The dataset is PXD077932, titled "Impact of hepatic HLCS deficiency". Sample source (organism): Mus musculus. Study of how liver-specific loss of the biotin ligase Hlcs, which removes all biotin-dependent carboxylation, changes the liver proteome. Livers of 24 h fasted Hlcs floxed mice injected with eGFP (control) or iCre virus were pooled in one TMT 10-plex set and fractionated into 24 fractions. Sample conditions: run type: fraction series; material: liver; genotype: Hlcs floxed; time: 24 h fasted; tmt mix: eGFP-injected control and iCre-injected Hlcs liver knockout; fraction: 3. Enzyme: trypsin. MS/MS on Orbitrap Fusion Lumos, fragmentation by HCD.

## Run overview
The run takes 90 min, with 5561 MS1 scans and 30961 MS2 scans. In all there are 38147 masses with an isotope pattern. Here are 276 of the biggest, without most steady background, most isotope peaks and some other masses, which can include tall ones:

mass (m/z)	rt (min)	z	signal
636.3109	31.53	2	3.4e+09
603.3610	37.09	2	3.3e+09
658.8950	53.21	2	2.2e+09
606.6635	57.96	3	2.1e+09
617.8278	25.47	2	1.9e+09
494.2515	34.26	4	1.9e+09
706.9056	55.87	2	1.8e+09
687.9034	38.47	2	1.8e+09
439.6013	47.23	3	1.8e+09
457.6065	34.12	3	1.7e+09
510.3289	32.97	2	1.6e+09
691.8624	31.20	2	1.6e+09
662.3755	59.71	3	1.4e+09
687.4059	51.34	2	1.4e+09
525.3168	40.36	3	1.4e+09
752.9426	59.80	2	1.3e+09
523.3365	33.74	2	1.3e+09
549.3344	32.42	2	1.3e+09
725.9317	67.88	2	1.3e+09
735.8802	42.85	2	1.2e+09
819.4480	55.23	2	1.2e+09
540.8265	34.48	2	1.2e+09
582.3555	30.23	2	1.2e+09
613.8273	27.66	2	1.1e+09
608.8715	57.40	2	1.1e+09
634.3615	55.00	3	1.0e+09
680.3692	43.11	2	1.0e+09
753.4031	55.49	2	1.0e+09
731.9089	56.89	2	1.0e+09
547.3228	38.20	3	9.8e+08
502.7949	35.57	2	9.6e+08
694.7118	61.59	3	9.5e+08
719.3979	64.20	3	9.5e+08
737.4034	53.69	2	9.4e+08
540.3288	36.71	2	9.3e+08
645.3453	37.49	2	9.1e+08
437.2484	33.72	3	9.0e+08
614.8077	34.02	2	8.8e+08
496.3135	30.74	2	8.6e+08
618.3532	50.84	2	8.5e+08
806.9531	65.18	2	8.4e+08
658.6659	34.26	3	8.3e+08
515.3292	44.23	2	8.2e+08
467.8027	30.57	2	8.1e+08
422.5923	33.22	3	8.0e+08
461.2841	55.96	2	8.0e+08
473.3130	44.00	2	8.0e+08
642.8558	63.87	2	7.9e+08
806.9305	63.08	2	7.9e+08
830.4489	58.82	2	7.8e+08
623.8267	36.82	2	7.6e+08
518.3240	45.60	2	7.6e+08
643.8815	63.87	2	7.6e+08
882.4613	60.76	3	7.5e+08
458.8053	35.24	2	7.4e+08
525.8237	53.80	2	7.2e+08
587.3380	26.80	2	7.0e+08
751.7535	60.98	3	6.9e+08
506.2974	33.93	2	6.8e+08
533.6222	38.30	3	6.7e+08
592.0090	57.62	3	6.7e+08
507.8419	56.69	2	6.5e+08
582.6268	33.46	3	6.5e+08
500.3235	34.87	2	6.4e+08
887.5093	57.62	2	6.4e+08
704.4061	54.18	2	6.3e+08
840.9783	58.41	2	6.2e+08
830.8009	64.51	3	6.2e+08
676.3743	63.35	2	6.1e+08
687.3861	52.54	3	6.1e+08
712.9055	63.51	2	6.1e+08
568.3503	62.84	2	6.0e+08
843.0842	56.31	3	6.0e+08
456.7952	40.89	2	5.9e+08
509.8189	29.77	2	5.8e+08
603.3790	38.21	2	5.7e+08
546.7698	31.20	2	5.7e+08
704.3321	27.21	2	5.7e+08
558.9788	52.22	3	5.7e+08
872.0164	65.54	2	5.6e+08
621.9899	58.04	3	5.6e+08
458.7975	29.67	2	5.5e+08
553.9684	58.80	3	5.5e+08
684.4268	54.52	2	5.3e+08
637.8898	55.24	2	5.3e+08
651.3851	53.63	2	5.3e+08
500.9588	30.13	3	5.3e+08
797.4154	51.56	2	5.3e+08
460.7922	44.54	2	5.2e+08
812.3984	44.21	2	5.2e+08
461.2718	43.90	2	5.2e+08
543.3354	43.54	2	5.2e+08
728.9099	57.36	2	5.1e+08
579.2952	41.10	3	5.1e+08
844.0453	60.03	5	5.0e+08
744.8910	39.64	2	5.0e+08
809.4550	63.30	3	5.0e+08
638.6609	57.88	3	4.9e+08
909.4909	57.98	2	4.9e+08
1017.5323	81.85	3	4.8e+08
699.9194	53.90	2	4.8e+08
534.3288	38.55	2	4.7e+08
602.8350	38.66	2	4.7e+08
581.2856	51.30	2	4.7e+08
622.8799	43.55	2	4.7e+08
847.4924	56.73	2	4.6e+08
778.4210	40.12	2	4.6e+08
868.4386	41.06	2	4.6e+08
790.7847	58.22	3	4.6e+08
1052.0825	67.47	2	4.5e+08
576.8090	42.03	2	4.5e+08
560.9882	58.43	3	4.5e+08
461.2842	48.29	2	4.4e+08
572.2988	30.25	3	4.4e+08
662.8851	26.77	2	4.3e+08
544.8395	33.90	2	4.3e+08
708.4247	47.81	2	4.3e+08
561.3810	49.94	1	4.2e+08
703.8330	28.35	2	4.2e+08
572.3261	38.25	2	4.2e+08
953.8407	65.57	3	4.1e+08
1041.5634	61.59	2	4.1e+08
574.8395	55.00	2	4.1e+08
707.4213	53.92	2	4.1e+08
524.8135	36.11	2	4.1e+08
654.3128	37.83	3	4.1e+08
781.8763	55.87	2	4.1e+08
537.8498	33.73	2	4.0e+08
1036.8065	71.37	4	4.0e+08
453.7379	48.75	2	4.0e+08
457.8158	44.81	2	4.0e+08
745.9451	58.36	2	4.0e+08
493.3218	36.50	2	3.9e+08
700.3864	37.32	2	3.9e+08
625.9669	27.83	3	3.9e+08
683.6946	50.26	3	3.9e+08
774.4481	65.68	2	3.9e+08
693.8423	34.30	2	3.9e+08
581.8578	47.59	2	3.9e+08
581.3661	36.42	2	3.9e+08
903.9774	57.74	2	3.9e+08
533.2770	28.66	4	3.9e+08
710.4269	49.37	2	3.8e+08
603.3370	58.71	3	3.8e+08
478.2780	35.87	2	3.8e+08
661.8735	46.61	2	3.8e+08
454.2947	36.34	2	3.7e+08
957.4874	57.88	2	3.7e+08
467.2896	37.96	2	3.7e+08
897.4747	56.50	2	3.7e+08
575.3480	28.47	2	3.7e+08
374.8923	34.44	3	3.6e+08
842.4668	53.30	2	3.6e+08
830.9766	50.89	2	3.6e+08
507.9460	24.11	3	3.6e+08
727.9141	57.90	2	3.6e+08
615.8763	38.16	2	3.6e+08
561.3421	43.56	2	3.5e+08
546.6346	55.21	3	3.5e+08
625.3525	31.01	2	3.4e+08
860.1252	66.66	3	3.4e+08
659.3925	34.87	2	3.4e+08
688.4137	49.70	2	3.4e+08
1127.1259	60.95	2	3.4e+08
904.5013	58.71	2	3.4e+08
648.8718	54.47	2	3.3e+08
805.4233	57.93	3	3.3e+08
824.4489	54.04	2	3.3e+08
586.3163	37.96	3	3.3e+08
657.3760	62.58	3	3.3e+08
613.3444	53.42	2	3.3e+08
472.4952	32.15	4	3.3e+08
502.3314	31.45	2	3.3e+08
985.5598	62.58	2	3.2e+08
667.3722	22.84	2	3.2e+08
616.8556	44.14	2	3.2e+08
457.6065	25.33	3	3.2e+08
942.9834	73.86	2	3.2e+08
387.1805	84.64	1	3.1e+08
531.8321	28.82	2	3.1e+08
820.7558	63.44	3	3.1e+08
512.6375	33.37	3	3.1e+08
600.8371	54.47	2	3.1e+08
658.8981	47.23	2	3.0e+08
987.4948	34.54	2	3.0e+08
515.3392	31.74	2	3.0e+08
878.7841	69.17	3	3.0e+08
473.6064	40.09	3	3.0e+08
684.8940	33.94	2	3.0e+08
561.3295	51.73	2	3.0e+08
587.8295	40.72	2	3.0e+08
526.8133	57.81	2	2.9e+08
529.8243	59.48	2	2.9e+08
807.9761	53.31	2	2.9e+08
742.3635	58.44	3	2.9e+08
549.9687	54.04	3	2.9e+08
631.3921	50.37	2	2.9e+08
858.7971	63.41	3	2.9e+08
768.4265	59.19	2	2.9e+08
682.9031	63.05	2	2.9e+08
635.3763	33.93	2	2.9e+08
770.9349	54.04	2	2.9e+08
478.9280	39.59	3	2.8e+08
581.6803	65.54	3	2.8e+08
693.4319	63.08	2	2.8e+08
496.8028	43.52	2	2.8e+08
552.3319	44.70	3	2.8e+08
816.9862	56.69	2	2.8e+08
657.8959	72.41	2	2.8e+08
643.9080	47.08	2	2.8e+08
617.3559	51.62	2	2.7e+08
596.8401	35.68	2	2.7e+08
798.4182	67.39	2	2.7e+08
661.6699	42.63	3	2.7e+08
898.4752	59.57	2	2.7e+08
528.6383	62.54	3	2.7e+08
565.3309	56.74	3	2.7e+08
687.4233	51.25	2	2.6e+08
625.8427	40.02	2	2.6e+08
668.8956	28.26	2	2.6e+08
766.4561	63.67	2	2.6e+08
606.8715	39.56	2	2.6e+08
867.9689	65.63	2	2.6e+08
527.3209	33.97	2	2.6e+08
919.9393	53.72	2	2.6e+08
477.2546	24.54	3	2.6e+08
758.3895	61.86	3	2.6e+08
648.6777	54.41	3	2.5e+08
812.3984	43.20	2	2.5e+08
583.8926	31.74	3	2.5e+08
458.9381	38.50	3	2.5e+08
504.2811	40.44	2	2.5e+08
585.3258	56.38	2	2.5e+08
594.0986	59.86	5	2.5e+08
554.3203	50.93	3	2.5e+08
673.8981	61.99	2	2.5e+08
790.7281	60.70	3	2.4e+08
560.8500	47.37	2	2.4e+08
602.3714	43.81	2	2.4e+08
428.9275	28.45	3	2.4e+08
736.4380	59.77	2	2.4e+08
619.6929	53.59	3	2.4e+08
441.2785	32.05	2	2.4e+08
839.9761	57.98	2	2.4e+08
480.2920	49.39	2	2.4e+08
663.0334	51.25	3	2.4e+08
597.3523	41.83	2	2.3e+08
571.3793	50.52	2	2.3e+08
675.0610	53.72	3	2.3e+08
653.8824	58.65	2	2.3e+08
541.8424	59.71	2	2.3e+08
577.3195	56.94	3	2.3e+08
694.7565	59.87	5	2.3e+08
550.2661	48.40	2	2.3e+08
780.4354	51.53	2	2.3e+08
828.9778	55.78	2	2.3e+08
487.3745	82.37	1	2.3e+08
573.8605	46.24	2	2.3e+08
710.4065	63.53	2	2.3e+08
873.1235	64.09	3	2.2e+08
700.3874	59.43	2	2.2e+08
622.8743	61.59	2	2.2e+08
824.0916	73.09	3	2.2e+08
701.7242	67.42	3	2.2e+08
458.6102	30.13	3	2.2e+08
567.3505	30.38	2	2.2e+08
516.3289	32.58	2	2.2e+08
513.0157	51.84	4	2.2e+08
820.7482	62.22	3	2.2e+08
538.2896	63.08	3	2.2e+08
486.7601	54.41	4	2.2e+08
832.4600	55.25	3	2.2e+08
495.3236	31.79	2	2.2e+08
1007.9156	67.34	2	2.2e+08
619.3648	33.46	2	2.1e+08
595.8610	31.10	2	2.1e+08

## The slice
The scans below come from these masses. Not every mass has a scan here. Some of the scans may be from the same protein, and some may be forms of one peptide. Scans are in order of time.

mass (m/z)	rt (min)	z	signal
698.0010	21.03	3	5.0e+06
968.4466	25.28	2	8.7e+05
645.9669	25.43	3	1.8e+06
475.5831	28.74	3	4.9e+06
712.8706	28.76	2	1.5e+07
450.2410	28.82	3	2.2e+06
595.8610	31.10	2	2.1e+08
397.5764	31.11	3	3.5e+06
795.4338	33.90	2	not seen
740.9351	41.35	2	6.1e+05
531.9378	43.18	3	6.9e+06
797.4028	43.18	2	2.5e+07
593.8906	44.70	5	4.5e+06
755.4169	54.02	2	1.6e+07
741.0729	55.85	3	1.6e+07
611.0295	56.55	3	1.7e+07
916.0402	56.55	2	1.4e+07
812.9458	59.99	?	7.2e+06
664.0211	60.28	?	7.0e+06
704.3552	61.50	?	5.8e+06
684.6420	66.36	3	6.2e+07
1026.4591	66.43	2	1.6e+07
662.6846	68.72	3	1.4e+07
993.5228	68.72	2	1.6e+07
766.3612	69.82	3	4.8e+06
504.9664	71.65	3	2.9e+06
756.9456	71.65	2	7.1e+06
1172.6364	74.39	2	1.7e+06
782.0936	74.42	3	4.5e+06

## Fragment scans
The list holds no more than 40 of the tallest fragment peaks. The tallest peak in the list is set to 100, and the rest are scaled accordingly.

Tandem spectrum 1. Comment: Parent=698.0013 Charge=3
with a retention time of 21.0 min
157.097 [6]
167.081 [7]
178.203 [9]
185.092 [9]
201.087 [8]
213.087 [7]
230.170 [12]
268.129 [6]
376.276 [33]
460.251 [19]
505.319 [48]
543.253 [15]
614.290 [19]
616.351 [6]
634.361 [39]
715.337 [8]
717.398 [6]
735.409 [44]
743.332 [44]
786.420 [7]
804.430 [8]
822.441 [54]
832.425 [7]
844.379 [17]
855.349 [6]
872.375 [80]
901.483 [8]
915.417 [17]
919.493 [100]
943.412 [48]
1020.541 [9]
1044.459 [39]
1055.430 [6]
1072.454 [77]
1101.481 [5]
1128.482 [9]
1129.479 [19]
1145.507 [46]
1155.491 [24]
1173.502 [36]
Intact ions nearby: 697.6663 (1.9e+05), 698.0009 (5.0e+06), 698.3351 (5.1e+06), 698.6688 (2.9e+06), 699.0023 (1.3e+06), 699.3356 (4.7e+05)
Peak annotations: y1 +K[+229.1629] 376.28, y2 +E 505.32, y3 +E 634.36, y4 +T 735.41, y5 +S 822.44, y6 +P 919.49, y6²⁺ 460.25, y7 +T 1020.54, b4 543.25, b5 +A 614.29, b6 +E 743.33, b7 +E 872.38, b8 +A 943.41, b9 +E 1072.45, b10 +T 1173.50, y3-H2O 616.35, y4-H2O 717.40, y5-H2O 804.43, y6-H2O 901.48, b7-NH3 855.35, b9-NH3 1055.43, b10-H2O 1155.49, a6 715.34, a7 844.38, a8 915.42, a9 1044.46, a10 1145.51, PS-CO internal 157.10, PS-H2O internal 167.08, PS internal 185.09, EA internal 201.09, tag ion 230.17
Matches:
#1 REQEAEEAETPSTEEK[+229.1629]: firm, 99%
Protein: m7GpppX diphosphatase (Dcps, Q9DAR7)

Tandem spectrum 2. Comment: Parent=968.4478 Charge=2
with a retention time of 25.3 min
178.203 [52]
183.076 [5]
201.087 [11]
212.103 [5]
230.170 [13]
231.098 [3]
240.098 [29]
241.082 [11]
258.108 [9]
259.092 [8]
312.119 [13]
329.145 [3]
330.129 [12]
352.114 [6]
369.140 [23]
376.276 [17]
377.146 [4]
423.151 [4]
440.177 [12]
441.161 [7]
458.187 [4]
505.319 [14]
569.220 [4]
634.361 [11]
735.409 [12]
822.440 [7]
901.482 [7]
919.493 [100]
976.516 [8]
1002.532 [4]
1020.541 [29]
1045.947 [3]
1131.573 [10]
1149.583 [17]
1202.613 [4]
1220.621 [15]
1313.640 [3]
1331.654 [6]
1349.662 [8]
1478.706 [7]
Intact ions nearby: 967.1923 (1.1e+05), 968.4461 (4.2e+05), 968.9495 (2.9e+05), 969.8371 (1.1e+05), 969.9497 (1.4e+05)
Against scan 1, the neutral mass is about 156.10 Da lighter. The peaks in common include scan 1's y1, y2, y3, y4, y5, y6 and y7. Moved by the same mass: scan 1's b5 to 458.19 (b4 here).
Peak annotations: y1 +K[+229.1629] 376.28, y2 +E 505.32, y3 +E 634.36, y4 +T 735.41, y5 +S 822.44, y6 +P 919.49, y7 +T 1020.54, y8 +E 1149.58, y9 +A 1220.62, y10 +E 1349.66, y11 +E 1478.71, b2 +EQ 258.11, b4 +EA 458.19, y6-H2O 901.48, y7-H2O 1002.53, y8-H2O 1131.57, y9-H2O 1202.61, y10-H2O 1331.65, b2-H2O 240.10, b2-NH3 241.08, b3-H2O 369.14, b4-H2O 440.18, b4-NH3 441.16, b5-H2O 569.22, EA-H2O internal 183.08, EA internal 201.09, ET internal 231.10, EE internal 259.09, EAE-H2O internal 312.12, QEA internal 329.15, EAE internal 330.13, tag ion 230.17
Matches:
#1 EQEAEEAETPSTEEK[+229.1629]: firm, 99%
Protein: m7GpppX diphosphatase (Dcps, Q9DAR7)

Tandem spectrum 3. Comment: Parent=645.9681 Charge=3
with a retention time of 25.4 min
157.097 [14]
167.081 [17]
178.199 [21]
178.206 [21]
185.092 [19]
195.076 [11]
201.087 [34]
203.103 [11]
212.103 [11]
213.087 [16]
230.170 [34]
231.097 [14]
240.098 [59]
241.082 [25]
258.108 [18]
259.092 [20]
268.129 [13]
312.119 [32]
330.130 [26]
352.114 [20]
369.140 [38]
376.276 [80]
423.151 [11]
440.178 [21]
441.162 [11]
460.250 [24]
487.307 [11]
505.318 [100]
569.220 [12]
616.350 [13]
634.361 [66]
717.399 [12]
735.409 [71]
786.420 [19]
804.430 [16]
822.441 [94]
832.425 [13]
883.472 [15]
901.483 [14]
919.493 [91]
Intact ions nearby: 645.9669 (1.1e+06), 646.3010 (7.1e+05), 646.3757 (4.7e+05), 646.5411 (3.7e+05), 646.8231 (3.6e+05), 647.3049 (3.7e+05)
Same neutral mass as scan 2, at another charge and at about the same time. Shared peaks include scan 2's b2, y1, y2, y3, y4, y5 and y6.
Peak annotations: y1 +K[+229.1629] 376.28, y2 +E 505.32, y3 +E 634.36, y4 +T 735.41, y5 +S 822.44, y6 +P 919.49, y6²⁺ 460.25, b2 +EQ 258.11, y2-H2O 487.31, y3-H2O 616.35, y4-H2O 717.40, y5-H2O 804.43, y6-H2O 901.48, b2-H2O 240.10, b2-NH3 241.08, b3-H2O 369.14, b4-H2O 440.18, b4-NH3 441.16, b5-H2O 569.22, PS-CO internal 157.10, PS-H2O internal 167.08, PS internal 185.09, EA internal 201.09, ET-CO internal 203.10, ET-H2O internal 213.09, ET internal 231.10, EE internal 259.09, EAE-H2O internal 312.12, EAE internal 330.13, tag ion 230.17
Matches:
#1 EQEAEEAETPSTEEK[+229.1629]: firm, 99%
Protein: m7GpppX diphosphatase (Dcps, Q9DAR7)

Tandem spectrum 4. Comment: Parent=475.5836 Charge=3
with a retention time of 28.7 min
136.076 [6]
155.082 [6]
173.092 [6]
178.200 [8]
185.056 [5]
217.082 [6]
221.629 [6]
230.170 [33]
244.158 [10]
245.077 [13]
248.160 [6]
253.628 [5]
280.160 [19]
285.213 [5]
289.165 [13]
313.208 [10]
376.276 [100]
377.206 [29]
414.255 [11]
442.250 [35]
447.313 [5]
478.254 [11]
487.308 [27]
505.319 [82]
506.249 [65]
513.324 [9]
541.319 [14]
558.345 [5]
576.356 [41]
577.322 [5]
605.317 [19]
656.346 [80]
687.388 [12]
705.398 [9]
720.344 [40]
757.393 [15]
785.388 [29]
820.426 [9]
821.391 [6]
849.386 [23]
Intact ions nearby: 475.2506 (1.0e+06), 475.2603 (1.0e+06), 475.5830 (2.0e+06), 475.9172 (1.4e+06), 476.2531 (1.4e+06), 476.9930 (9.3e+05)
Peak annotations: y1 +K[+229.1629] 376.28, y2 +E 505.32, y3 +A 576.36, y4 +E 705.40, y5 +D 820.43, b1 +[+229.1629]-M[+15.9949] 377.21, b2 +E 506.25, b3 +V 605.32, b4 +D 720.34, b5 +E 849.39, y2-H2O 487.31, y2-H2O²⁺ 244.16, y3-H2O 558.35, y4-H2O 687.39, b2-CH4SO 442.25, b3-CH4SO 541.32, b4-CH4SO 656.35, b5-CH4SO 785.39, a2 478.25, a3 577.32, a5 821.39, DE-CO internal 217.08, DE internal 245.08, tag ion 230.17
Matches:
#1 [+229.1629]-M[+15.9949]EVDEAEK[+229.1629]: firm, 99%
Protein: 26S proteasome non-ATPase regulatory subunit 1 (Psmd1, Q3TXS7)

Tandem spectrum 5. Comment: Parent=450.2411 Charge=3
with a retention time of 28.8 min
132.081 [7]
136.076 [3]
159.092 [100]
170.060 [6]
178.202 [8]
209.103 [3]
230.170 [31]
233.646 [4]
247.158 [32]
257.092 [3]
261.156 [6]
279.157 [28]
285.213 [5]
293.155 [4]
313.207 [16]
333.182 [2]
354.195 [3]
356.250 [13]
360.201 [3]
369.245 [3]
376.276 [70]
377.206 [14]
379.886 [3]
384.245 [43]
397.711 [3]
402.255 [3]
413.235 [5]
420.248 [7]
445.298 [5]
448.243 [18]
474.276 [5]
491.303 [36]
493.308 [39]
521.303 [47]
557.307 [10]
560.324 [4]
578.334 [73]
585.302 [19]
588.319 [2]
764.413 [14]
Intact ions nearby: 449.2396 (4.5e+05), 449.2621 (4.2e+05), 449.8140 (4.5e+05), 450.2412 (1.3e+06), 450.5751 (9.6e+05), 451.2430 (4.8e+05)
Peak annotations: y1 +K[+229.1629] 376.28, y2 +N[+0.9840] 491.30, y3 +S 578.33, y4 +W 764.41, b1 +[+229.1629]-M[+15.9949] 377.21, b2 +A 448.24, b3 +H 585.30, b3²⁺ 293.16, y2-NH3 474.28, y3-H2O 560.32, b2-CH4SO 384.25, b3-CH4SO 521.30, a2 420.25, a3 557.31, AH internal 209.10, immonium W 159.09, tag ion 230.17
Matches:
#1 [+229.1629]-M[+15.9949]AHWSN[+0.9840]K[+229.1629]: firm, 99%
Protein: Glutathione S-transferase Mu 1 (Gstm1, P10649)

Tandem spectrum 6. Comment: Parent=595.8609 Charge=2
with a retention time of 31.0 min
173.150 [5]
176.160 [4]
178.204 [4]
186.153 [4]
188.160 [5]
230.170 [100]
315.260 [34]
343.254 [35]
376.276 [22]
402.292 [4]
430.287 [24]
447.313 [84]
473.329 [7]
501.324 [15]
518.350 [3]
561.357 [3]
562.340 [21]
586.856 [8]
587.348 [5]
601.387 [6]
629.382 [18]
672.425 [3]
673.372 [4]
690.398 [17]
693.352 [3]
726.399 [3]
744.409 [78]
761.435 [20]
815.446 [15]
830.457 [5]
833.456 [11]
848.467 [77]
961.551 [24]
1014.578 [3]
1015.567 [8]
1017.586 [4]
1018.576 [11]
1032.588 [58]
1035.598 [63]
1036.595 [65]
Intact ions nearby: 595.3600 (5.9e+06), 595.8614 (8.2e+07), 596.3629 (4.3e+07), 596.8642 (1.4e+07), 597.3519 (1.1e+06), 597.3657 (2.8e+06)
Peak annotations: y1 +K[+229.1629] 376.28, y2 +A 447.31, y3 +D 562.34, y4 +Q 690.40, y5 +A 761.44, y6 +S 848.47, b1 +[+229.1629]-I 343.25, b2 +S 430.29, b3 +A 501.32, b4 +Q 629.38, b5 +D 744.41, b6 +A 815.45, y4-NH3 673.37, y6-H2O 830.46, b5-H2O 726.40, a1 315.26, a2 402.29, a3 473.33, a4 601.39, prec-H2O²⁺ 586.86, prec-NH3²⁺ 587.35, tag ion 230.17
Matches:
#1 [+229.1629]-ISAQDAK[+229.1629]: firm, 99%
Protein: Enoyl-CoA hydratase, mitochondrial (Echs1, Q8BH95)

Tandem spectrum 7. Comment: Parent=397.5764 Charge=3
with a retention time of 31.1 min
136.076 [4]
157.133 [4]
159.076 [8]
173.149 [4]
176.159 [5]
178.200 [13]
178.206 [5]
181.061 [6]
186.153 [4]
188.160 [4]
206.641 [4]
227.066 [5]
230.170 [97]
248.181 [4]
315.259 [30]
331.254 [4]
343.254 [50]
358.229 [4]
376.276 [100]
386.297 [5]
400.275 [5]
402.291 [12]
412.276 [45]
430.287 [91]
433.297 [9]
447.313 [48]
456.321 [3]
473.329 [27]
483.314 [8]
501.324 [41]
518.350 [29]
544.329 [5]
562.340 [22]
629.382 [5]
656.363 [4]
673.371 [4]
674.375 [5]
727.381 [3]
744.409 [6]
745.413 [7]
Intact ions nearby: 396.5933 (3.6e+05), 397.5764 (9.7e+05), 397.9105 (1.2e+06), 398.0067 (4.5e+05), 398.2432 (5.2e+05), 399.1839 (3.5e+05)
The same neutral mass as scan 6, in a different charge state and at about the same time. Shared peaks include scan 6's b1, b2, b3, b4, b5, y1, y2 and y3.
Peak annotations: y1 +K[+229.1629] 376.28, y2 +A 447.31, y3 +D 562.34, b1 +[+229.1629]-I 343.25, b2 +S 430.29, b3 +A 501.32, b4 +Q 629.38, b5 +D 744.41, y3-H2O 544.33, y4-NH3 673.37, b2-H2O 412.28, b3-H2O 483.31, b5-NH3 727.38, a1 315.26, a2 402.29, a3 473.33, SA internal 159.08, tag ion 230.17
Matches:
#1 [+229.1629]-ISAQDAK[+229.1629]: firm, 99%
Protein: Enoyl-CoA hydratase, mitochondrial (Echs1, Q8BH95)

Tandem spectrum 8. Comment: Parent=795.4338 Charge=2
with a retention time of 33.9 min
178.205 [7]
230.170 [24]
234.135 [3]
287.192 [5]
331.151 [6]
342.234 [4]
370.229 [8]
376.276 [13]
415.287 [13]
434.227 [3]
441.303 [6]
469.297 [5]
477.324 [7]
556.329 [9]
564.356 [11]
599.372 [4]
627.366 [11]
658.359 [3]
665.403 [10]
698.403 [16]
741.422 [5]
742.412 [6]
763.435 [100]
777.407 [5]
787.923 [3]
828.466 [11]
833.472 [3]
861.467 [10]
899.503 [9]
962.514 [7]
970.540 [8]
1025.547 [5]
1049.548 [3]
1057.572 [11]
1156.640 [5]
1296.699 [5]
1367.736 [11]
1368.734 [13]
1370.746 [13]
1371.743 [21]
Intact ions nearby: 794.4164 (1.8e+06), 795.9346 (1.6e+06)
Peak annotations: y1 +K[+229.1629] 376.28, y2 +T 477.32, y3 +S 564.36, y4 +T 665.40, y5 +Y 828.47, y6 +A 899.50, y7 +A 970.54, y8 +S 1057.57, y9 +V 1156.64, b1 +[+229.1629]-G 287.19, b2 +M[+15.9949] 434.23, b2-CH4SO 370.23, b3-CH4SO 469.30, b4-CH4SO 556.33, b5-CH4SO 627.37, b6-CH4SO 698.40, b7-CH4SO 861.47, b8-CH4SO 962.51, b9-CH4SO 1049.55, prec-CH4SO²⁺ 763.44, tag ion 230.17
Matches:
#1 [+229.1629]-GM[+15.9949]VSAAYTSTK[+229.1629]: firm, 99%
Protein: Perilipin-3 (Plin3, Q9DBG5)

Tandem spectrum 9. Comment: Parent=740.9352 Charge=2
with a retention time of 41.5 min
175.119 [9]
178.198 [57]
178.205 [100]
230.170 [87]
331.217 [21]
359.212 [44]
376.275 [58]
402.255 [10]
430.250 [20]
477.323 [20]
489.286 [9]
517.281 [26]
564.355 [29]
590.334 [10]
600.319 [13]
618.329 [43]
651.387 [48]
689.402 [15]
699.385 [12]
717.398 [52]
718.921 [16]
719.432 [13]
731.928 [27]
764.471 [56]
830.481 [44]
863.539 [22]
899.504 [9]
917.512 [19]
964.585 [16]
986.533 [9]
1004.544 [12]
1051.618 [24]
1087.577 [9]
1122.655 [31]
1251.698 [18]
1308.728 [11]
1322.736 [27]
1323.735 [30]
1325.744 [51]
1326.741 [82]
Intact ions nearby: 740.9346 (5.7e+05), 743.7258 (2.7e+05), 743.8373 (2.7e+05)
Peak annotations: y1 +K[+229.1629] 376.28, y2 +T 477.32, y3 +S 564.36, y4 +S 651.39, y5 +L 764.47, y6 +V 863.54, y7 +T 964.59, y8 +S 1051.62, y9 +A 1122.66, b1 +[+229.1629]-E 359.21, b2 +A 430.25, b3 +S 517.28, b4 +T 618.33, b5 +V 717.40, b6 +L 830.48, b7 +S 917.51, b8 +S 1004.54, b4-H2O 600.32, b5-H2O 699.39, b7-H2O 899.50, b8-H2O 986.53, b9-H2O 1087.58, a1 331.22, a2 402.26, a3 489.29, a4 590.33, a5 689.40, prec-H2O²⁺ 731.93, tag ion 230.17
Matches:
#1 [+229.1629]-EASTVLSSTK[+229.1629]: firm, 99%
Protein: Myeloid cell nuclear differentiation antigen-like protein (Mndal, D0QMC3)

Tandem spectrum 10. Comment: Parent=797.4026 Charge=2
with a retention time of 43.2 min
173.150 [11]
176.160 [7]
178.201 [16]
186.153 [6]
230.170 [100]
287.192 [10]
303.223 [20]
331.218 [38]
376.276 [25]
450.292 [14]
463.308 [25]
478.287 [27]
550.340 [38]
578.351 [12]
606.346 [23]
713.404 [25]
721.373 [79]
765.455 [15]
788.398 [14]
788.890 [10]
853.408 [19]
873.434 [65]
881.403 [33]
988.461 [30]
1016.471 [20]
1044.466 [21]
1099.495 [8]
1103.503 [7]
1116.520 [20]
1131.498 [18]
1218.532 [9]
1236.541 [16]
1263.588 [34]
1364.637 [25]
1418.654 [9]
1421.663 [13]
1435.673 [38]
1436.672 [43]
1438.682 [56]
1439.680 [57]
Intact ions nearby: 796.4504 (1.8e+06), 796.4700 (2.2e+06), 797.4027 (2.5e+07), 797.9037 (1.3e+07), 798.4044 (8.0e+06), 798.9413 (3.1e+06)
Peak annotations: y1 +K[+229.1629] 376.28, y2 +S 463.31, y3 +S 550.34, y4 +Y 713.40, y5 +C[+57.0215] 873.43, y6 +D 988.46, y7 +Q 1116.52, y8 +F 1263.59, b1 +[+229.1629]-T 331.22, b2 +F 478.29, b3 +Q 606.35, b4 +D 721.37, b5 +C[+57.0215] 881.40, b6 +Y 1044.47, b7 +S 1131.50, b8 +S 1218.53, y7-NH3 1099.50, a1 303.22, a2 450.29, a3 578.35, a5 853.41, a6 1016.47, a7 1103.50, prec-H2O²⁺ 788.40, prec-NH3²⁺ 788.89, tag ion 230.17
Matches:
#1 [+229.1629]-TFQDC[+57.0215]YSSK[+229.1629]: firm, 99%
Protein: Enoyl-CoA hydratase, mitochondrial (Echs1, Q8BH95)

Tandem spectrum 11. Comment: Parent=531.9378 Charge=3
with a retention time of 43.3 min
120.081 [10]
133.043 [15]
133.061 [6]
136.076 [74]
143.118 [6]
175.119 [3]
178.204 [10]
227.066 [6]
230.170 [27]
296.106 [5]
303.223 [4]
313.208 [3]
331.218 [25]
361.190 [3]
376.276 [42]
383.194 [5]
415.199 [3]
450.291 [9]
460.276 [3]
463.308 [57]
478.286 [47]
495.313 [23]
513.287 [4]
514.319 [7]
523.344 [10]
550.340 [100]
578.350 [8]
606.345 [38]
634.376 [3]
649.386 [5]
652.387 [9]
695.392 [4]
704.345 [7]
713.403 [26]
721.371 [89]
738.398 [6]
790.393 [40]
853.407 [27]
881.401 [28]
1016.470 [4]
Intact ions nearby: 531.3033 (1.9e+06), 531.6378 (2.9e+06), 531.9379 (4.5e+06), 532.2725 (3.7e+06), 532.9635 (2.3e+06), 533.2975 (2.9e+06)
The same neutral mass as scan 10, at another charge and at about the same time. Shared peaks include scan 10's b2, b3, b4, b5, y1, y2, y3 and y4.
Peak annotations: y1 +K[+229.1629] 376.28, y2 +S 463.31, y3 +S 550.34, y4 +Y 713.40, b1 +[+229.1629]-T 331.22, b2 +F 478.29, b3 +Q 606.35, b4 +D 721.37, b5 +C[+57.0215] 881.40, y4-H2O 695.39, b2-H2O 460.28, b4-NH3 704.35, a1 303.22, a2 450.29, a3 578.35, a5 853.41, immonium F 120.08, immonium C(cam) 133.04, immonium Y 136.08, tag ion 230.17
Matches:
#1 [+229.1629]-TFQDC[+57.0215]YSSK[+229.1629]: firm, 99%
Protein: Enoyl-CoA hydratase, mitochondrial (Echs1, Q8BH95)

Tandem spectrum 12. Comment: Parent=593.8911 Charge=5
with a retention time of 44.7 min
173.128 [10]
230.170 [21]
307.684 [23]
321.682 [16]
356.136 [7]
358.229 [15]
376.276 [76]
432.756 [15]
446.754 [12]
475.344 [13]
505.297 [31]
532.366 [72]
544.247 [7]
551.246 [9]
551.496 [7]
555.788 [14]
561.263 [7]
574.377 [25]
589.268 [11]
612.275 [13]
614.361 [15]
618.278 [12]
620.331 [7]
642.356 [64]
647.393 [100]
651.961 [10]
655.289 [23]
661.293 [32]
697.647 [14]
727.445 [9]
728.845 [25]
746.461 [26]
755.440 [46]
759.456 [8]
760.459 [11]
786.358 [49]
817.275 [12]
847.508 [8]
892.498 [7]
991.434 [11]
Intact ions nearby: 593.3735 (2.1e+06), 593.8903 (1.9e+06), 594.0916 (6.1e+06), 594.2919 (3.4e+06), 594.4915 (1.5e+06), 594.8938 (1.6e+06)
Peak annotations: y1 +K[+229.1629] 376.28, y2 +V 475.34, y3 +G 532.37, y4 +D 647.39, y5 +V 746.46, y6 +T 847.51, b1 +[+229.1629]-Q 358.23, b2 +F 505.30, b3 +H 642.36, b3²⁺ 321.68, b4 +L 755.44, b5 +H 892.50, b5²⁺ 446.75, b6²⁺ +W[+31.9898] 555.79, b10²⁺ 728.85, b11²⁺ +D 786.36, b13³⁺ +HG 589.27, b14³⁺ +S 618.28, b15²⁺ +E 991.43, b15³⁺ 661.29, y10-H2O²⁺ 620.33, a3 614.36, a4 727.45, HW[+31.9898] internal 356.14, tag ion 230.17
Matches:
#1 [+229.1629]-QFHLHW[+31.9898]GSSDDHGSEHTVDGVK[+229.1629]: good, 90%
Protein: Carbonic anhydrase 3 (Ca3, P16015)

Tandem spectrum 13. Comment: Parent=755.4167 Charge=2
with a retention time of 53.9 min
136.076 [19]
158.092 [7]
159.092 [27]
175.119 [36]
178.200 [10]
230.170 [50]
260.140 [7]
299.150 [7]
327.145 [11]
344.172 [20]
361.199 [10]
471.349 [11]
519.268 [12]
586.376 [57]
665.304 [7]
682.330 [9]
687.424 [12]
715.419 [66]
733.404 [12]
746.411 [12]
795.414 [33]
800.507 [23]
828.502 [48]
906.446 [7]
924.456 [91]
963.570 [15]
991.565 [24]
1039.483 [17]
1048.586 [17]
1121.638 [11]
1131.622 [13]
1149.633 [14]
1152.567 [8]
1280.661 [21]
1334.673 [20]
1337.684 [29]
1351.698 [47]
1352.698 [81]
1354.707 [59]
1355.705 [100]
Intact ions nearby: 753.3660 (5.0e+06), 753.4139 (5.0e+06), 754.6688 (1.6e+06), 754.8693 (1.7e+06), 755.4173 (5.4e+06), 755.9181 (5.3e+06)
Peak annotations: y1 +R 175.12, y2 +W 361.20, y4 +GT 519.27, y5 +Y 682.33, y6 +L 795.41, y7 +E 924.46, y8 +D 1039.48, y9 +L 1152.57, b2 +[+229.1629]-KL 471.35, b3 +D 586.38, b4 +E 715.42, b5 +L 828.50, b6 +Y 991.57, b7 +G 1048.59, b8 +T 1149.63, y1-NH3 158.09, y2-NH3 344.17, y5-NH3 665.30, y7-H2O 906.45, b8-H2O 1131.62, a4 687.42, a5 800.51, a6 963.57, a8 1121.64, prec-H2O²⁺ 746.41, immonium Y 136.08, immonium W 159.09, tag ion 230.17
Matches:
#1 [+229.1629]-KLDELYGTWR: tentative, 55%
#2 K[+229.1629]LDELYGTWR: tentative, 45%
Protein: Large ribosomal subunit protein uL4 (Rpl4, Q9D8E6)

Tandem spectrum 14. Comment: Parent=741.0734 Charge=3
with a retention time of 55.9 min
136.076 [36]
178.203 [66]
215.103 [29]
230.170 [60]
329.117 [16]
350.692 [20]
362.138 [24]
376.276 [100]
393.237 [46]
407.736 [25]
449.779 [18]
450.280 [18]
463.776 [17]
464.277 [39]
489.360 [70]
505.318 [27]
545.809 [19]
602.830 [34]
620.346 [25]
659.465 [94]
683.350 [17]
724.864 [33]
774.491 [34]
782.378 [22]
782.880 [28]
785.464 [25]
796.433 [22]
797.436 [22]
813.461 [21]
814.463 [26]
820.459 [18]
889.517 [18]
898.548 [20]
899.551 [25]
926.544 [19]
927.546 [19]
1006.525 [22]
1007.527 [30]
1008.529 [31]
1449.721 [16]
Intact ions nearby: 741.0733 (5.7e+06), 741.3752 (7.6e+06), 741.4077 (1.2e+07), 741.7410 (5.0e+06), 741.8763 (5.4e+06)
Peak annotations: y1 +K[+229.1629] 376.28, y2 +I 489.36, y4 +GI 659.47, y5 +N[+0.9840] 774.49, y6 +D 889.52, b4²⁺ 350.69, b5 +I 813.46, b6 +I 926.54, b6²⁺ 463.78, b4-NH3 683.35, b5-NH3 796.43, a5 785.46, a6 898.55, immonium Y 136.08, tag ion 230.17, b5-NH3 isotope 797.44, b6 isotope 927.55
Matches:
#1 [+229.1629]-RGPC[+57.0215]IIYNEDN[+0.9840]GIIK[+229.1629]: firm, 99%
Protein: Large ribosomal subunit protein uL4 (Rpl4, Q9D8E6)

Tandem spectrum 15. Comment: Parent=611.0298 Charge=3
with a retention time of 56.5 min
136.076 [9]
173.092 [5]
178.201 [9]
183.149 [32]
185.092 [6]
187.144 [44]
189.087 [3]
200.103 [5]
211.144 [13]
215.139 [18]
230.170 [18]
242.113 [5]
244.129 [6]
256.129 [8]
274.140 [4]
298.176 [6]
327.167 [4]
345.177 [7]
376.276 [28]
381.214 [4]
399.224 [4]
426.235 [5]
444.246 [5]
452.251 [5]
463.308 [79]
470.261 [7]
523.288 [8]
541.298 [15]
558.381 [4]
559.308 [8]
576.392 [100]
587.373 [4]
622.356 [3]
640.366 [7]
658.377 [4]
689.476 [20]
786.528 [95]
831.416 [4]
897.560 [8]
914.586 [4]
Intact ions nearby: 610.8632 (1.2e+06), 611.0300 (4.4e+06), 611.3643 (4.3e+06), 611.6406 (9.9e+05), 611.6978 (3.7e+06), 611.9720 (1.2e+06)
Peak annotations: y1 +K[+229.1629] 376.28, y2 +S 463.31, y3 +L 576.39, y4 +I 689.48, y5 +P 786.53, y6 +Q 914.59, b2 +TL 215.14, b6 559.31, b7 +V 658.38, y3-H2O 558.38, y6-NH3 897.56, b3-H2O 298.18, b4-H2O 399.22, b5-H2O 470.26, b6-H2O 541.30, b7-H2O 640.37, a2 187.14, TA internal 173.09, PI-CO internal 183.15, ST internal 189.09, AQ internal 200.10, PI internal 211.14, TAA internal 244.13, TTA-H2O internal 256.13, TTA internal 274.14, TTAA internal 345.18, tag ion 230.17
Matches:
#1 TLTTAAVSTAQPILSK[+229.1629]: firm, 99%
Protein: Perilipin-3 (Plin3, Q9DBG5)

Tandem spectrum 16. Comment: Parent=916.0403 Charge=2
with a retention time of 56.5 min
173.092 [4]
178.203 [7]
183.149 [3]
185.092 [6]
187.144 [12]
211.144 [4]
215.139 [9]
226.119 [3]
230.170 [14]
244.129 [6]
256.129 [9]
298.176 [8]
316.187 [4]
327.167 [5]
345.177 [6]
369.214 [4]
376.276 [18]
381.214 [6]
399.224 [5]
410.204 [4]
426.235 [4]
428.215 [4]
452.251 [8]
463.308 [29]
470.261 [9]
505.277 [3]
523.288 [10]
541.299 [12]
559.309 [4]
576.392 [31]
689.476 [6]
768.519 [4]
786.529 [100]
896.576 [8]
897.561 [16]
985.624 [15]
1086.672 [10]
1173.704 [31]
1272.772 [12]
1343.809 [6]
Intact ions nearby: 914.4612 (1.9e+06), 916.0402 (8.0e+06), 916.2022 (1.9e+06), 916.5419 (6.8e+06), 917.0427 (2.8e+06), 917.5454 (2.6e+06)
Same neutral mass as scan 15, in a different charge state and at about the same time. The peaks in common include scan 15's b2, b6, y1, y2, y3, y4 and y5.
Peak annotations: y1 +K[+229.1629] 376.28, y2 +S 463.31, y3 +L 576.39, y4 +I 689.48, y5 +P 786.53, y7 +AQ 985.62, y8 +T 1086.67, y9 +S 1173.70, y10 +V 1272.77, y11 +A 1343.81, b2 +TL 215.14, b3 +T 316.19, b6 +TAA 559.31, y5-H2O 768.52, y6-H2O 896.58, y6-NH3 897.56, b3-H2O 298.18, b4-H2O 399.22, b5-H2O 470.26, b6-H2O 541.30, a2 187.14, TA internal 173.09, PI-CO internal 183.15, PI internal 211.14, QP internal 226.12, TAA internal 244.13, TTAA internal 345.18, tag ion 230.17
Matches:
#1 TLTTAAVSTAQPILSK[+229.1629]: firm, 99%
Protein: Perilipin-3 (Plin3, Q9DBG5)

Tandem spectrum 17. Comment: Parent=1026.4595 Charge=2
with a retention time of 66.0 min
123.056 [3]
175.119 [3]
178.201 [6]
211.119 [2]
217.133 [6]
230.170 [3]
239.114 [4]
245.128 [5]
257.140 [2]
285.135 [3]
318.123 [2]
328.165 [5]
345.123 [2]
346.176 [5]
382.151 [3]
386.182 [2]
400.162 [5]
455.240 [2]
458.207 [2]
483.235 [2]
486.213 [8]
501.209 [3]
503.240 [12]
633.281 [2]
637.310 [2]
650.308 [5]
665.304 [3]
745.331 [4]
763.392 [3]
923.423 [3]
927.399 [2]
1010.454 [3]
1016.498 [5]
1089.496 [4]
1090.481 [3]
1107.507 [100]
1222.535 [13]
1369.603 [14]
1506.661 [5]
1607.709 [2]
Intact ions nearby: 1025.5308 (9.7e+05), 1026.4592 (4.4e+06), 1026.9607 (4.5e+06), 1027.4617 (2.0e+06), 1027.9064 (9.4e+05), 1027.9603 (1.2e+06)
Peak annotations: y1 +R 175.12, y4 +PAC[+57.0215] 503.24, y5 +F 650.31, y6 +L 763.39, y7 +C[+57.0215] 923.42, y8 +S 1010.45, y9 +P 1107.51, y10 +D 1222.54, y11 +F 1369.60, y12 +H 1506.66, y13 +T 1607.71, y2-NH3 318.12, y4-NH3 486.21, y5-NH3 633.28, y9-H2O 1089.50, y9-NH3 1090.48, b6-H2O 665.30, b8-H2O 927.40, TH-CO internal 211.12, PF-CO internal 217.13, TH internal 239.11, PF internal 245.13, HF-CO internal 257.14, HF internal 285.14, PFT-H2O internal 328.17, PSC[+57.0215] internal 345.12, PFT internal 346.18, FTH internal 386.18, HFD internal 400.16, PSC[+57.0215]L internal 458.21, PFTH internal 483.24, THFD internal 501.21, PFTHFD internal 745.33
Matches:
#1 EAPFTHFDPSC[+57.0215]LFPAC[+57.0215]R: firm, 99%
Protein: Carbonic anhydrase 3 (Ca3, P16015)

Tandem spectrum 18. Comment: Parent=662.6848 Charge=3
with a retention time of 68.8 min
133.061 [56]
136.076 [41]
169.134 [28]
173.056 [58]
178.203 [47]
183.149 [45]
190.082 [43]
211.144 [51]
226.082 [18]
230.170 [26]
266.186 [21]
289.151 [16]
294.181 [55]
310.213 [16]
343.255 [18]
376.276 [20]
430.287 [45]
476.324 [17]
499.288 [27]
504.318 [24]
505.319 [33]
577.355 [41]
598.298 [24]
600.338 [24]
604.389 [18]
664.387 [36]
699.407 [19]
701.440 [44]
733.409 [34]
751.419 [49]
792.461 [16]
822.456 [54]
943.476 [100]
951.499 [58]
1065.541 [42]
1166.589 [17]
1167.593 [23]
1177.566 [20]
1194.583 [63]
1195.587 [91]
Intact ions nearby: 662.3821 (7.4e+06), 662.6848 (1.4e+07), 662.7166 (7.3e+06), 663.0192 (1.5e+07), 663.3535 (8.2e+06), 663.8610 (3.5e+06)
Peak annotations: y1 +N 133.06, y2 +G 190.08, y3 +V 289.15, y5 +PL 499.29, y8 +PPV 792.46, b2 +[+229.1629]-SL 430.29, b3 +F 577.36, b4 +S 664.39, b5 +S 751.42, b6 +A 822.46, b7 +E 951.50, b8 +N 1065.54, b9 +E 1194.58, y2-NH3 173.06, b5-H2O 733.41, b9-NH3 1177.57, a9 1166.59, PL-CO internal 183.15, PL internal 211.14, PPV internal 294.18, VPL internal 310.21, PPVPL internal 504.32, tag ion 230.17, a9 isotope 1167.59, b9 isotope 1195.59
Matches:
#1 [+229.1629]-SLFSSAENEPPVPLVGN: firm, 99%
Protein: Carbonic anhydrase 3 (Ca3, P16015)

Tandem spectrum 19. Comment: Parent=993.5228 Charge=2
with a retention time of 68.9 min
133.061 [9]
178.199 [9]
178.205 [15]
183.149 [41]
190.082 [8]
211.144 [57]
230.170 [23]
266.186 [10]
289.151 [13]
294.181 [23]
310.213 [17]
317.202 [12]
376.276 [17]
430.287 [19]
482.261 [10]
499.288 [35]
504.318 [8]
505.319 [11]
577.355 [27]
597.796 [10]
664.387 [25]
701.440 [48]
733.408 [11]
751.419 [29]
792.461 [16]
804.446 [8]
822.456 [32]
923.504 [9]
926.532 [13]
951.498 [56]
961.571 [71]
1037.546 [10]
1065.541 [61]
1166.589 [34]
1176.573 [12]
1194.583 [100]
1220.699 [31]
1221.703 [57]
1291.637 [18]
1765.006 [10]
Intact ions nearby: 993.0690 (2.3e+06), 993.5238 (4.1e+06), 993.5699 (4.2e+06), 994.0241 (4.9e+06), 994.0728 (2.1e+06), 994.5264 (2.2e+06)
Same neutral mass as scan 18, in a different charge state and at about the same time. The peaks in common include scan 18's b7, b8, b9, y1, y2, y3, y5 and y8.
Peak annotations: y1 +N 133.06, y2 +G 190.08, y3 +V 289.15, y5 +PL 499.29, y8 +PPV 792.46, b1 +[+229.1629]-S 317.20, b2 +L 430.29, b3 +F 577.36, b4 +S 664.39, b5 +S 751.42, b6 +A 822.46, b7 +E 951.50, b8 +N 1065.54, b9 +E 1194.58, b10 +P 1291.64, y5-NH3 482.26, b5-H2O 733.41, b6-H2O 804.45, b9-H2O 1176.57, a7 923.50, a8 1037.55, a9 1166.59, PL-CO internal 183.15, PL internal 211.14, PPV internal 294.18, VPL internal 310.21, PPVPL internal 504.32, tag ion 230.17
Matches:
#1 [+229.1629]-SLFSSAENEPPVPLVGN: firm, 99%
Protein: Carbonic anhydrase 3 (Ca3, P16015)

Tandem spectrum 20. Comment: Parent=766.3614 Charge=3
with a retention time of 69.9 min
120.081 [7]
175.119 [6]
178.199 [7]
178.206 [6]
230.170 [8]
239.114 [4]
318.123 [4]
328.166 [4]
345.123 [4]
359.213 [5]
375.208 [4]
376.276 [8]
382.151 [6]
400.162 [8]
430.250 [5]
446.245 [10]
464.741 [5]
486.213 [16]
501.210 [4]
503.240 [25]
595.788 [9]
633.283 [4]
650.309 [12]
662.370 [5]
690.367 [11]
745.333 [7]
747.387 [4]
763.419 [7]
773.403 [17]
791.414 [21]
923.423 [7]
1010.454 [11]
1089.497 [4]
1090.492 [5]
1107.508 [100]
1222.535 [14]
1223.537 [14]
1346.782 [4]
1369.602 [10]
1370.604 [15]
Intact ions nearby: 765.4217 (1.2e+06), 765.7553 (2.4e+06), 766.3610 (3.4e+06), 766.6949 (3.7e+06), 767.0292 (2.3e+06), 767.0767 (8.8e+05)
Compared with scan 17, the neutral mass is about 245.16 Da heavier. Recurring here: scan 17's y1, y4, y5, y7, y8, y9, y10 and y11.
Peak annotations: y1 +R 175.12, y4 +PAC[+57.0215] 503.24, y5 +F 650.31, y7 +C[+57.0215]L 923.42, y8 +S 1010.45, y9 +P 1107.51, y10 +D 1222.54, y11 +F 1369.60, b1 +[+229.1629]-E 359.21, b2 +A 430.25, b4 +P[+15.9949]F 690.37, b5 +T 791.41, b6²⁺ +H 464.74, b8²⁺ +FD 595.79, y2-NH3 318.12, y4-NH3 486.21, y5-NH3 633.28, y9-H2O 1089.50, b5-H2O 773.40, a4 662.37, a5 763.42, TH internal 239.11, PSC[+57.0215] internal 345.12, HFD internal 400.16, THFD internal 501.21, immonium F 120.08, tag ion 230.17, y9-H2O isotope 1090.49, y10 isotope 1223.54, y11 isotope 1370.60
Matches:
#1 [+229.1629]-EAP[+15.9949]FTHFDPSC[+57.0215]LFPAC[+57.0215]R: fair, 70%
#2 none of these: speculative, 30%
Protein: Carbonic anhydrase 3 (Ca3, P16015), if the peptide is right

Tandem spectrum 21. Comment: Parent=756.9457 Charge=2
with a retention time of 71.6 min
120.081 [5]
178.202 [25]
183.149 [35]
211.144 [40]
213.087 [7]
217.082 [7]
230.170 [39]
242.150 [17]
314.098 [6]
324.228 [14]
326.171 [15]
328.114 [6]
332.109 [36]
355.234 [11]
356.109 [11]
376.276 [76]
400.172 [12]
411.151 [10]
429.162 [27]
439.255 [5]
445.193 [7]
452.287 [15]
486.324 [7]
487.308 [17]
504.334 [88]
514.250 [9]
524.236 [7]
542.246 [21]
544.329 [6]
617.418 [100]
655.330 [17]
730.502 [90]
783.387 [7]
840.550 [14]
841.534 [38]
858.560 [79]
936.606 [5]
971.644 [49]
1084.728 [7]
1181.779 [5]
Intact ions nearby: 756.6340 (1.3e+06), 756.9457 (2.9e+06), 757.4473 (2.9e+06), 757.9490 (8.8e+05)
Peak annotations: y1 +K[+229.1629] 376.28, y2 +Q 504.33, y3 +L 617.42, y4 +L 730.50, y5 +Q 858.56, y6 +L 971.64, y6²⁺ 486.32, y7 +L 1084.73, y8 +P 1181.78, b2 +TD 217.08, b3 +D 332.11, b4 +P 429.16, b5 +L 542.25, b6 +L 655.33, b7 +Q 783.39, y2-NH3 487.31, y5-NH3 841.53, b3-H2O 314.10, b4-H2O 411.15, b5-H2O 524.24, a5 514.25, PL-CO internal 183.15, PL internal 211.14, DP internal 213.09, LQ internal 242.15, PLL internal 324.23, DPL internal 326.17, DDP internal 328.11, LLQ internal 355.23, DPLL internal 439.26, PLLQ internal 452.29, tag ion 230.17
Matches:
#1 TDDPLLQLLQK[+229.1629]: firm, 99%
Protein: m7GpppX diphosphatase (Dcps, Q9DAR7)

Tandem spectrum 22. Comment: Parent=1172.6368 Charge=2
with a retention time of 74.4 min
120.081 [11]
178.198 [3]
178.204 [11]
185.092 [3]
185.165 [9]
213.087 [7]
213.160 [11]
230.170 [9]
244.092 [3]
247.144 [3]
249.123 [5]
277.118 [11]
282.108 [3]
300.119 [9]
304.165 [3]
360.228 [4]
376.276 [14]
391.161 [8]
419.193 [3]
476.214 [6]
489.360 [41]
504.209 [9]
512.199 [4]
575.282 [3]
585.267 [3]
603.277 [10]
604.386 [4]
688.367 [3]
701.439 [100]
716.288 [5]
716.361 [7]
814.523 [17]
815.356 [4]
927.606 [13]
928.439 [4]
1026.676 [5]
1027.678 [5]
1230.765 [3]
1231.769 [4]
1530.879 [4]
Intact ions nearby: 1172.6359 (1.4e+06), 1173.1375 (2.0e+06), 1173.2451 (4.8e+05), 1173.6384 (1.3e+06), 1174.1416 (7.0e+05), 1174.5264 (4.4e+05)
Peak annotations: y1 +K[+229.1629] 376.28, y2 +L 489.36, y3 +D 604.39, y4 +P 701.44, y5 +I 814.52, y6 +L 927.61, y7 +V 1026.68, y9 +GF 1230.77, b2 +IV 213.16, b3 +F 360.23, a2 185.17, PS internal 185.09, PD internal 213.09, EN internal 244.09, VF internal 247.14, FE-CO internal 249.12, FE internal 277.12, DPS-H2O internal 282.11, DPS internal 300.12, GFV internal 304.17, FEN internal 391.16, DGFV internal 419.19, PSDGF internal 504.21, PDPSD internal 512.20, PSDGFV internal 603.28, immonium F 120.08, tag ion 230.17, y7 isotope 1027.68
Matches:
#1 IVFENPDPSDGFVLIPDLK[+229.1629]: firm, 99%
Protein: m7GpppX diphosphatase (Dcps, Q9DAR7)

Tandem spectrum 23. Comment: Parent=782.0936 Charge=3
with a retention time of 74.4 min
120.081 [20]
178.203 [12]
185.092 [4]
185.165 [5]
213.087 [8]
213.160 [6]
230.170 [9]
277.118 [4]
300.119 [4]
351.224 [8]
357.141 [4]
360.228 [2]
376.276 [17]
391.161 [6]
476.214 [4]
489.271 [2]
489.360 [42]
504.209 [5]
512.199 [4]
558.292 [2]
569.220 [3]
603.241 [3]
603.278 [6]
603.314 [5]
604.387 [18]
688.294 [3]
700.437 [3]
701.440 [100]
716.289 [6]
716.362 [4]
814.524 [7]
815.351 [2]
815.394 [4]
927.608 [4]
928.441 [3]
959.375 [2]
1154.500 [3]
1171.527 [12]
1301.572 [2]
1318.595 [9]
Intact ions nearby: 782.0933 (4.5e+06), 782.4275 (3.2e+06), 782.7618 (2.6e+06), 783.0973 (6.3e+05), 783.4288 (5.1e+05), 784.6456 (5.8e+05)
Same neutral mass as scan 22, at another charge and at about the same time. Recurring here: scan 22's b2, b3, y1, y2, y3, y4, y5 and y6.
Peak annotations: y1 +K[+229.1629] 376.28, y2 +L 489.36, y3 +D 604.39, y4 +P 701.44, y4²⁺ 351.22, y5 +I 814.52, y6 +L 927.61, b2 +IV 213.16, b3 +F 360.23, b4 +E 489.27, b5 +N 603.31, b7 +PD 815.39, b11 1171.53, b12 +F 1318.60, b11-NH3 1154.50, b12-NH3 1301.57, a2 185.17, PS internal 185.09, PD internal 213.09, FE internal 277.12, DPS internal 300.12, PSDG internal 357.14, FEN internal 391.16, PSDGF internal 504.21, PDPSD internal 512.20, PDPSDG internal 569.22, PSDGFV internal 603.28, immonium F 120.08, tag ion 230.17
Matches:
#1 IVFENPDPSDGFVLIPDLK[+229.1629]: firm, 99%
Protein: m7GpppX diphosphatase (Dcps, Q9DAR7)

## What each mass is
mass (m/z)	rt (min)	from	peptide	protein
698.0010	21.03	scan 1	REQEAEEAETPSTEEK[+229.1629]	Dcps
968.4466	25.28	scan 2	EQEAEEAETPSTEEK[+229.1629]	Dcps
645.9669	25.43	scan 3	EQEAEEAETPSTEEK[+229.1629]	Dcps
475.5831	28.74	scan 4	[+229.1629]-M[+15.9949]EVDEAEK[+229.1629]	Psmd1
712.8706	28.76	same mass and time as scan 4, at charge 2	[+229.1629]-M[+15.9949]EVDEAEK[+229.1629]	Psmd1
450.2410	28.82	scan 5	[+229.1629]-M[+15.9949]AHWSN[+0.9840]K[+229.1629]	Gstm1
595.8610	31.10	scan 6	[+229.1629]-ISAQDAK[+229.1629]	Echs1
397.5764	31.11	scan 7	[+229.1629]-ISAQDAK[+229.1629]	Echs1
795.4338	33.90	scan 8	[+229.1629]-GM[+15.9949]VSAAYTSTK[+229.1629]	Plin3
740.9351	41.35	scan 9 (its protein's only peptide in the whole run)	[+229.1629]-EASTVLSSTK[+229.1629]	Mndal (rests on one peptide)
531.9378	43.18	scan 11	[+229.1629]-TFQDC[+57.0215]YSSK[+229.1629]	Echs1
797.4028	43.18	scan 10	[+229.1629]-TFQDC[+57.0215]YSSK[+229.1629]	Echs1
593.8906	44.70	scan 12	[+229.1629]-QFHLHW[+31.9898]GSSDDHGSEHTVDGVK[+229.1629]	Ca3
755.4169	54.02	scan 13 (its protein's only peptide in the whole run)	[+229.1629]-KLDELYGTWR (site uncertain)	Rpl4 (rests on one peptide)
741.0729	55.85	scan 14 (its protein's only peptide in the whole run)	[+229.1629]-RGPC[+57.0215]IIYNEDN[+0.9840]GIIK[+229.1629]	Rpl4 (rests on one peptide)
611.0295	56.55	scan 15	TLTTAAVSTAQPILSK[+229.1629]	Plin3
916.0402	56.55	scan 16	TLTTAAVSTAQPILSK[+229.1629]	Plin3
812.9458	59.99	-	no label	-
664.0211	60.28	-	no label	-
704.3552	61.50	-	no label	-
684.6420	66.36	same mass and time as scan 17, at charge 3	EAPFTHFDPSC[+57.0215]LFPAC[+57.0215]R	Ca3
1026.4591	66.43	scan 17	EAPFTHFDPSC[+57.0215]LFPAC[+57.0215]R	Ca3
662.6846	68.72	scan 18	[+229.1629]-SLFSSAENEPPVPLVGN	Ca3
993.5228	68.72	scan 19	[+229.1629]-SLFSSAENEPPVPLVGN	Ca3
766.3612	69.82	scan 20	[+229.1629]-EAP[+15.9949]FTHFDPSC[+57.0215]LFPAC[+57.0215]R (uncertain)	Ca3, if the peptide is right
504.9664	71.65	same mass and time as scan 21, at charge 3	TDDPLLQLLQK[+229.1629]	Dcps
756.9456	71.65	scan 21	TDDPLLQLLQK[+229.1629]	Dcps
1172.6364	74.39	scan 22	IVFENPDPSDGFVLIPDLK[+229.1629]	Dcps
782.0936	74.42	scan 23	IVFENPDPSDGFVLIPDLK[+229.1629]	Dcps

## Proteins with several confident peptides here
- Scans 1, 2, 3, 21, 22 and 23: 4 peptides of m7GpppX diphosphatase (Dcps, Q9DAR7). These scans cover residues 12-27, 188-206 and 322-332 of its 338 residues.
- Scans 6, 7, 10 and 11: 2 peptides of Enoyl-CoA hydratase, mitochondrial (Echs1, Q8BH95). These scans cover residues 107-115 and 198-204 of its 290 residues.
- Scans 8, 15 and 16: 2 peptides of Perilipin-3 (Plin3, Q9DBG5). These scans cover residues 40-50 and 69-84 of its 437 residues.
- Scans 12, 17, 18 and 19: 3 peptides of Carbonic anhydrase 3 (Ca3, P16015). These scans cover residues 92-113, 172-188 and 227-243 of its 260 residues. Scan 20 may belong here too.
- Scans 13 and 14: 2 peptides of Large ribosomal subunit protein uL4 (Rpl4, Q9D8E6). These scans cover residues 205-219 and 259-268 of its 419 residues.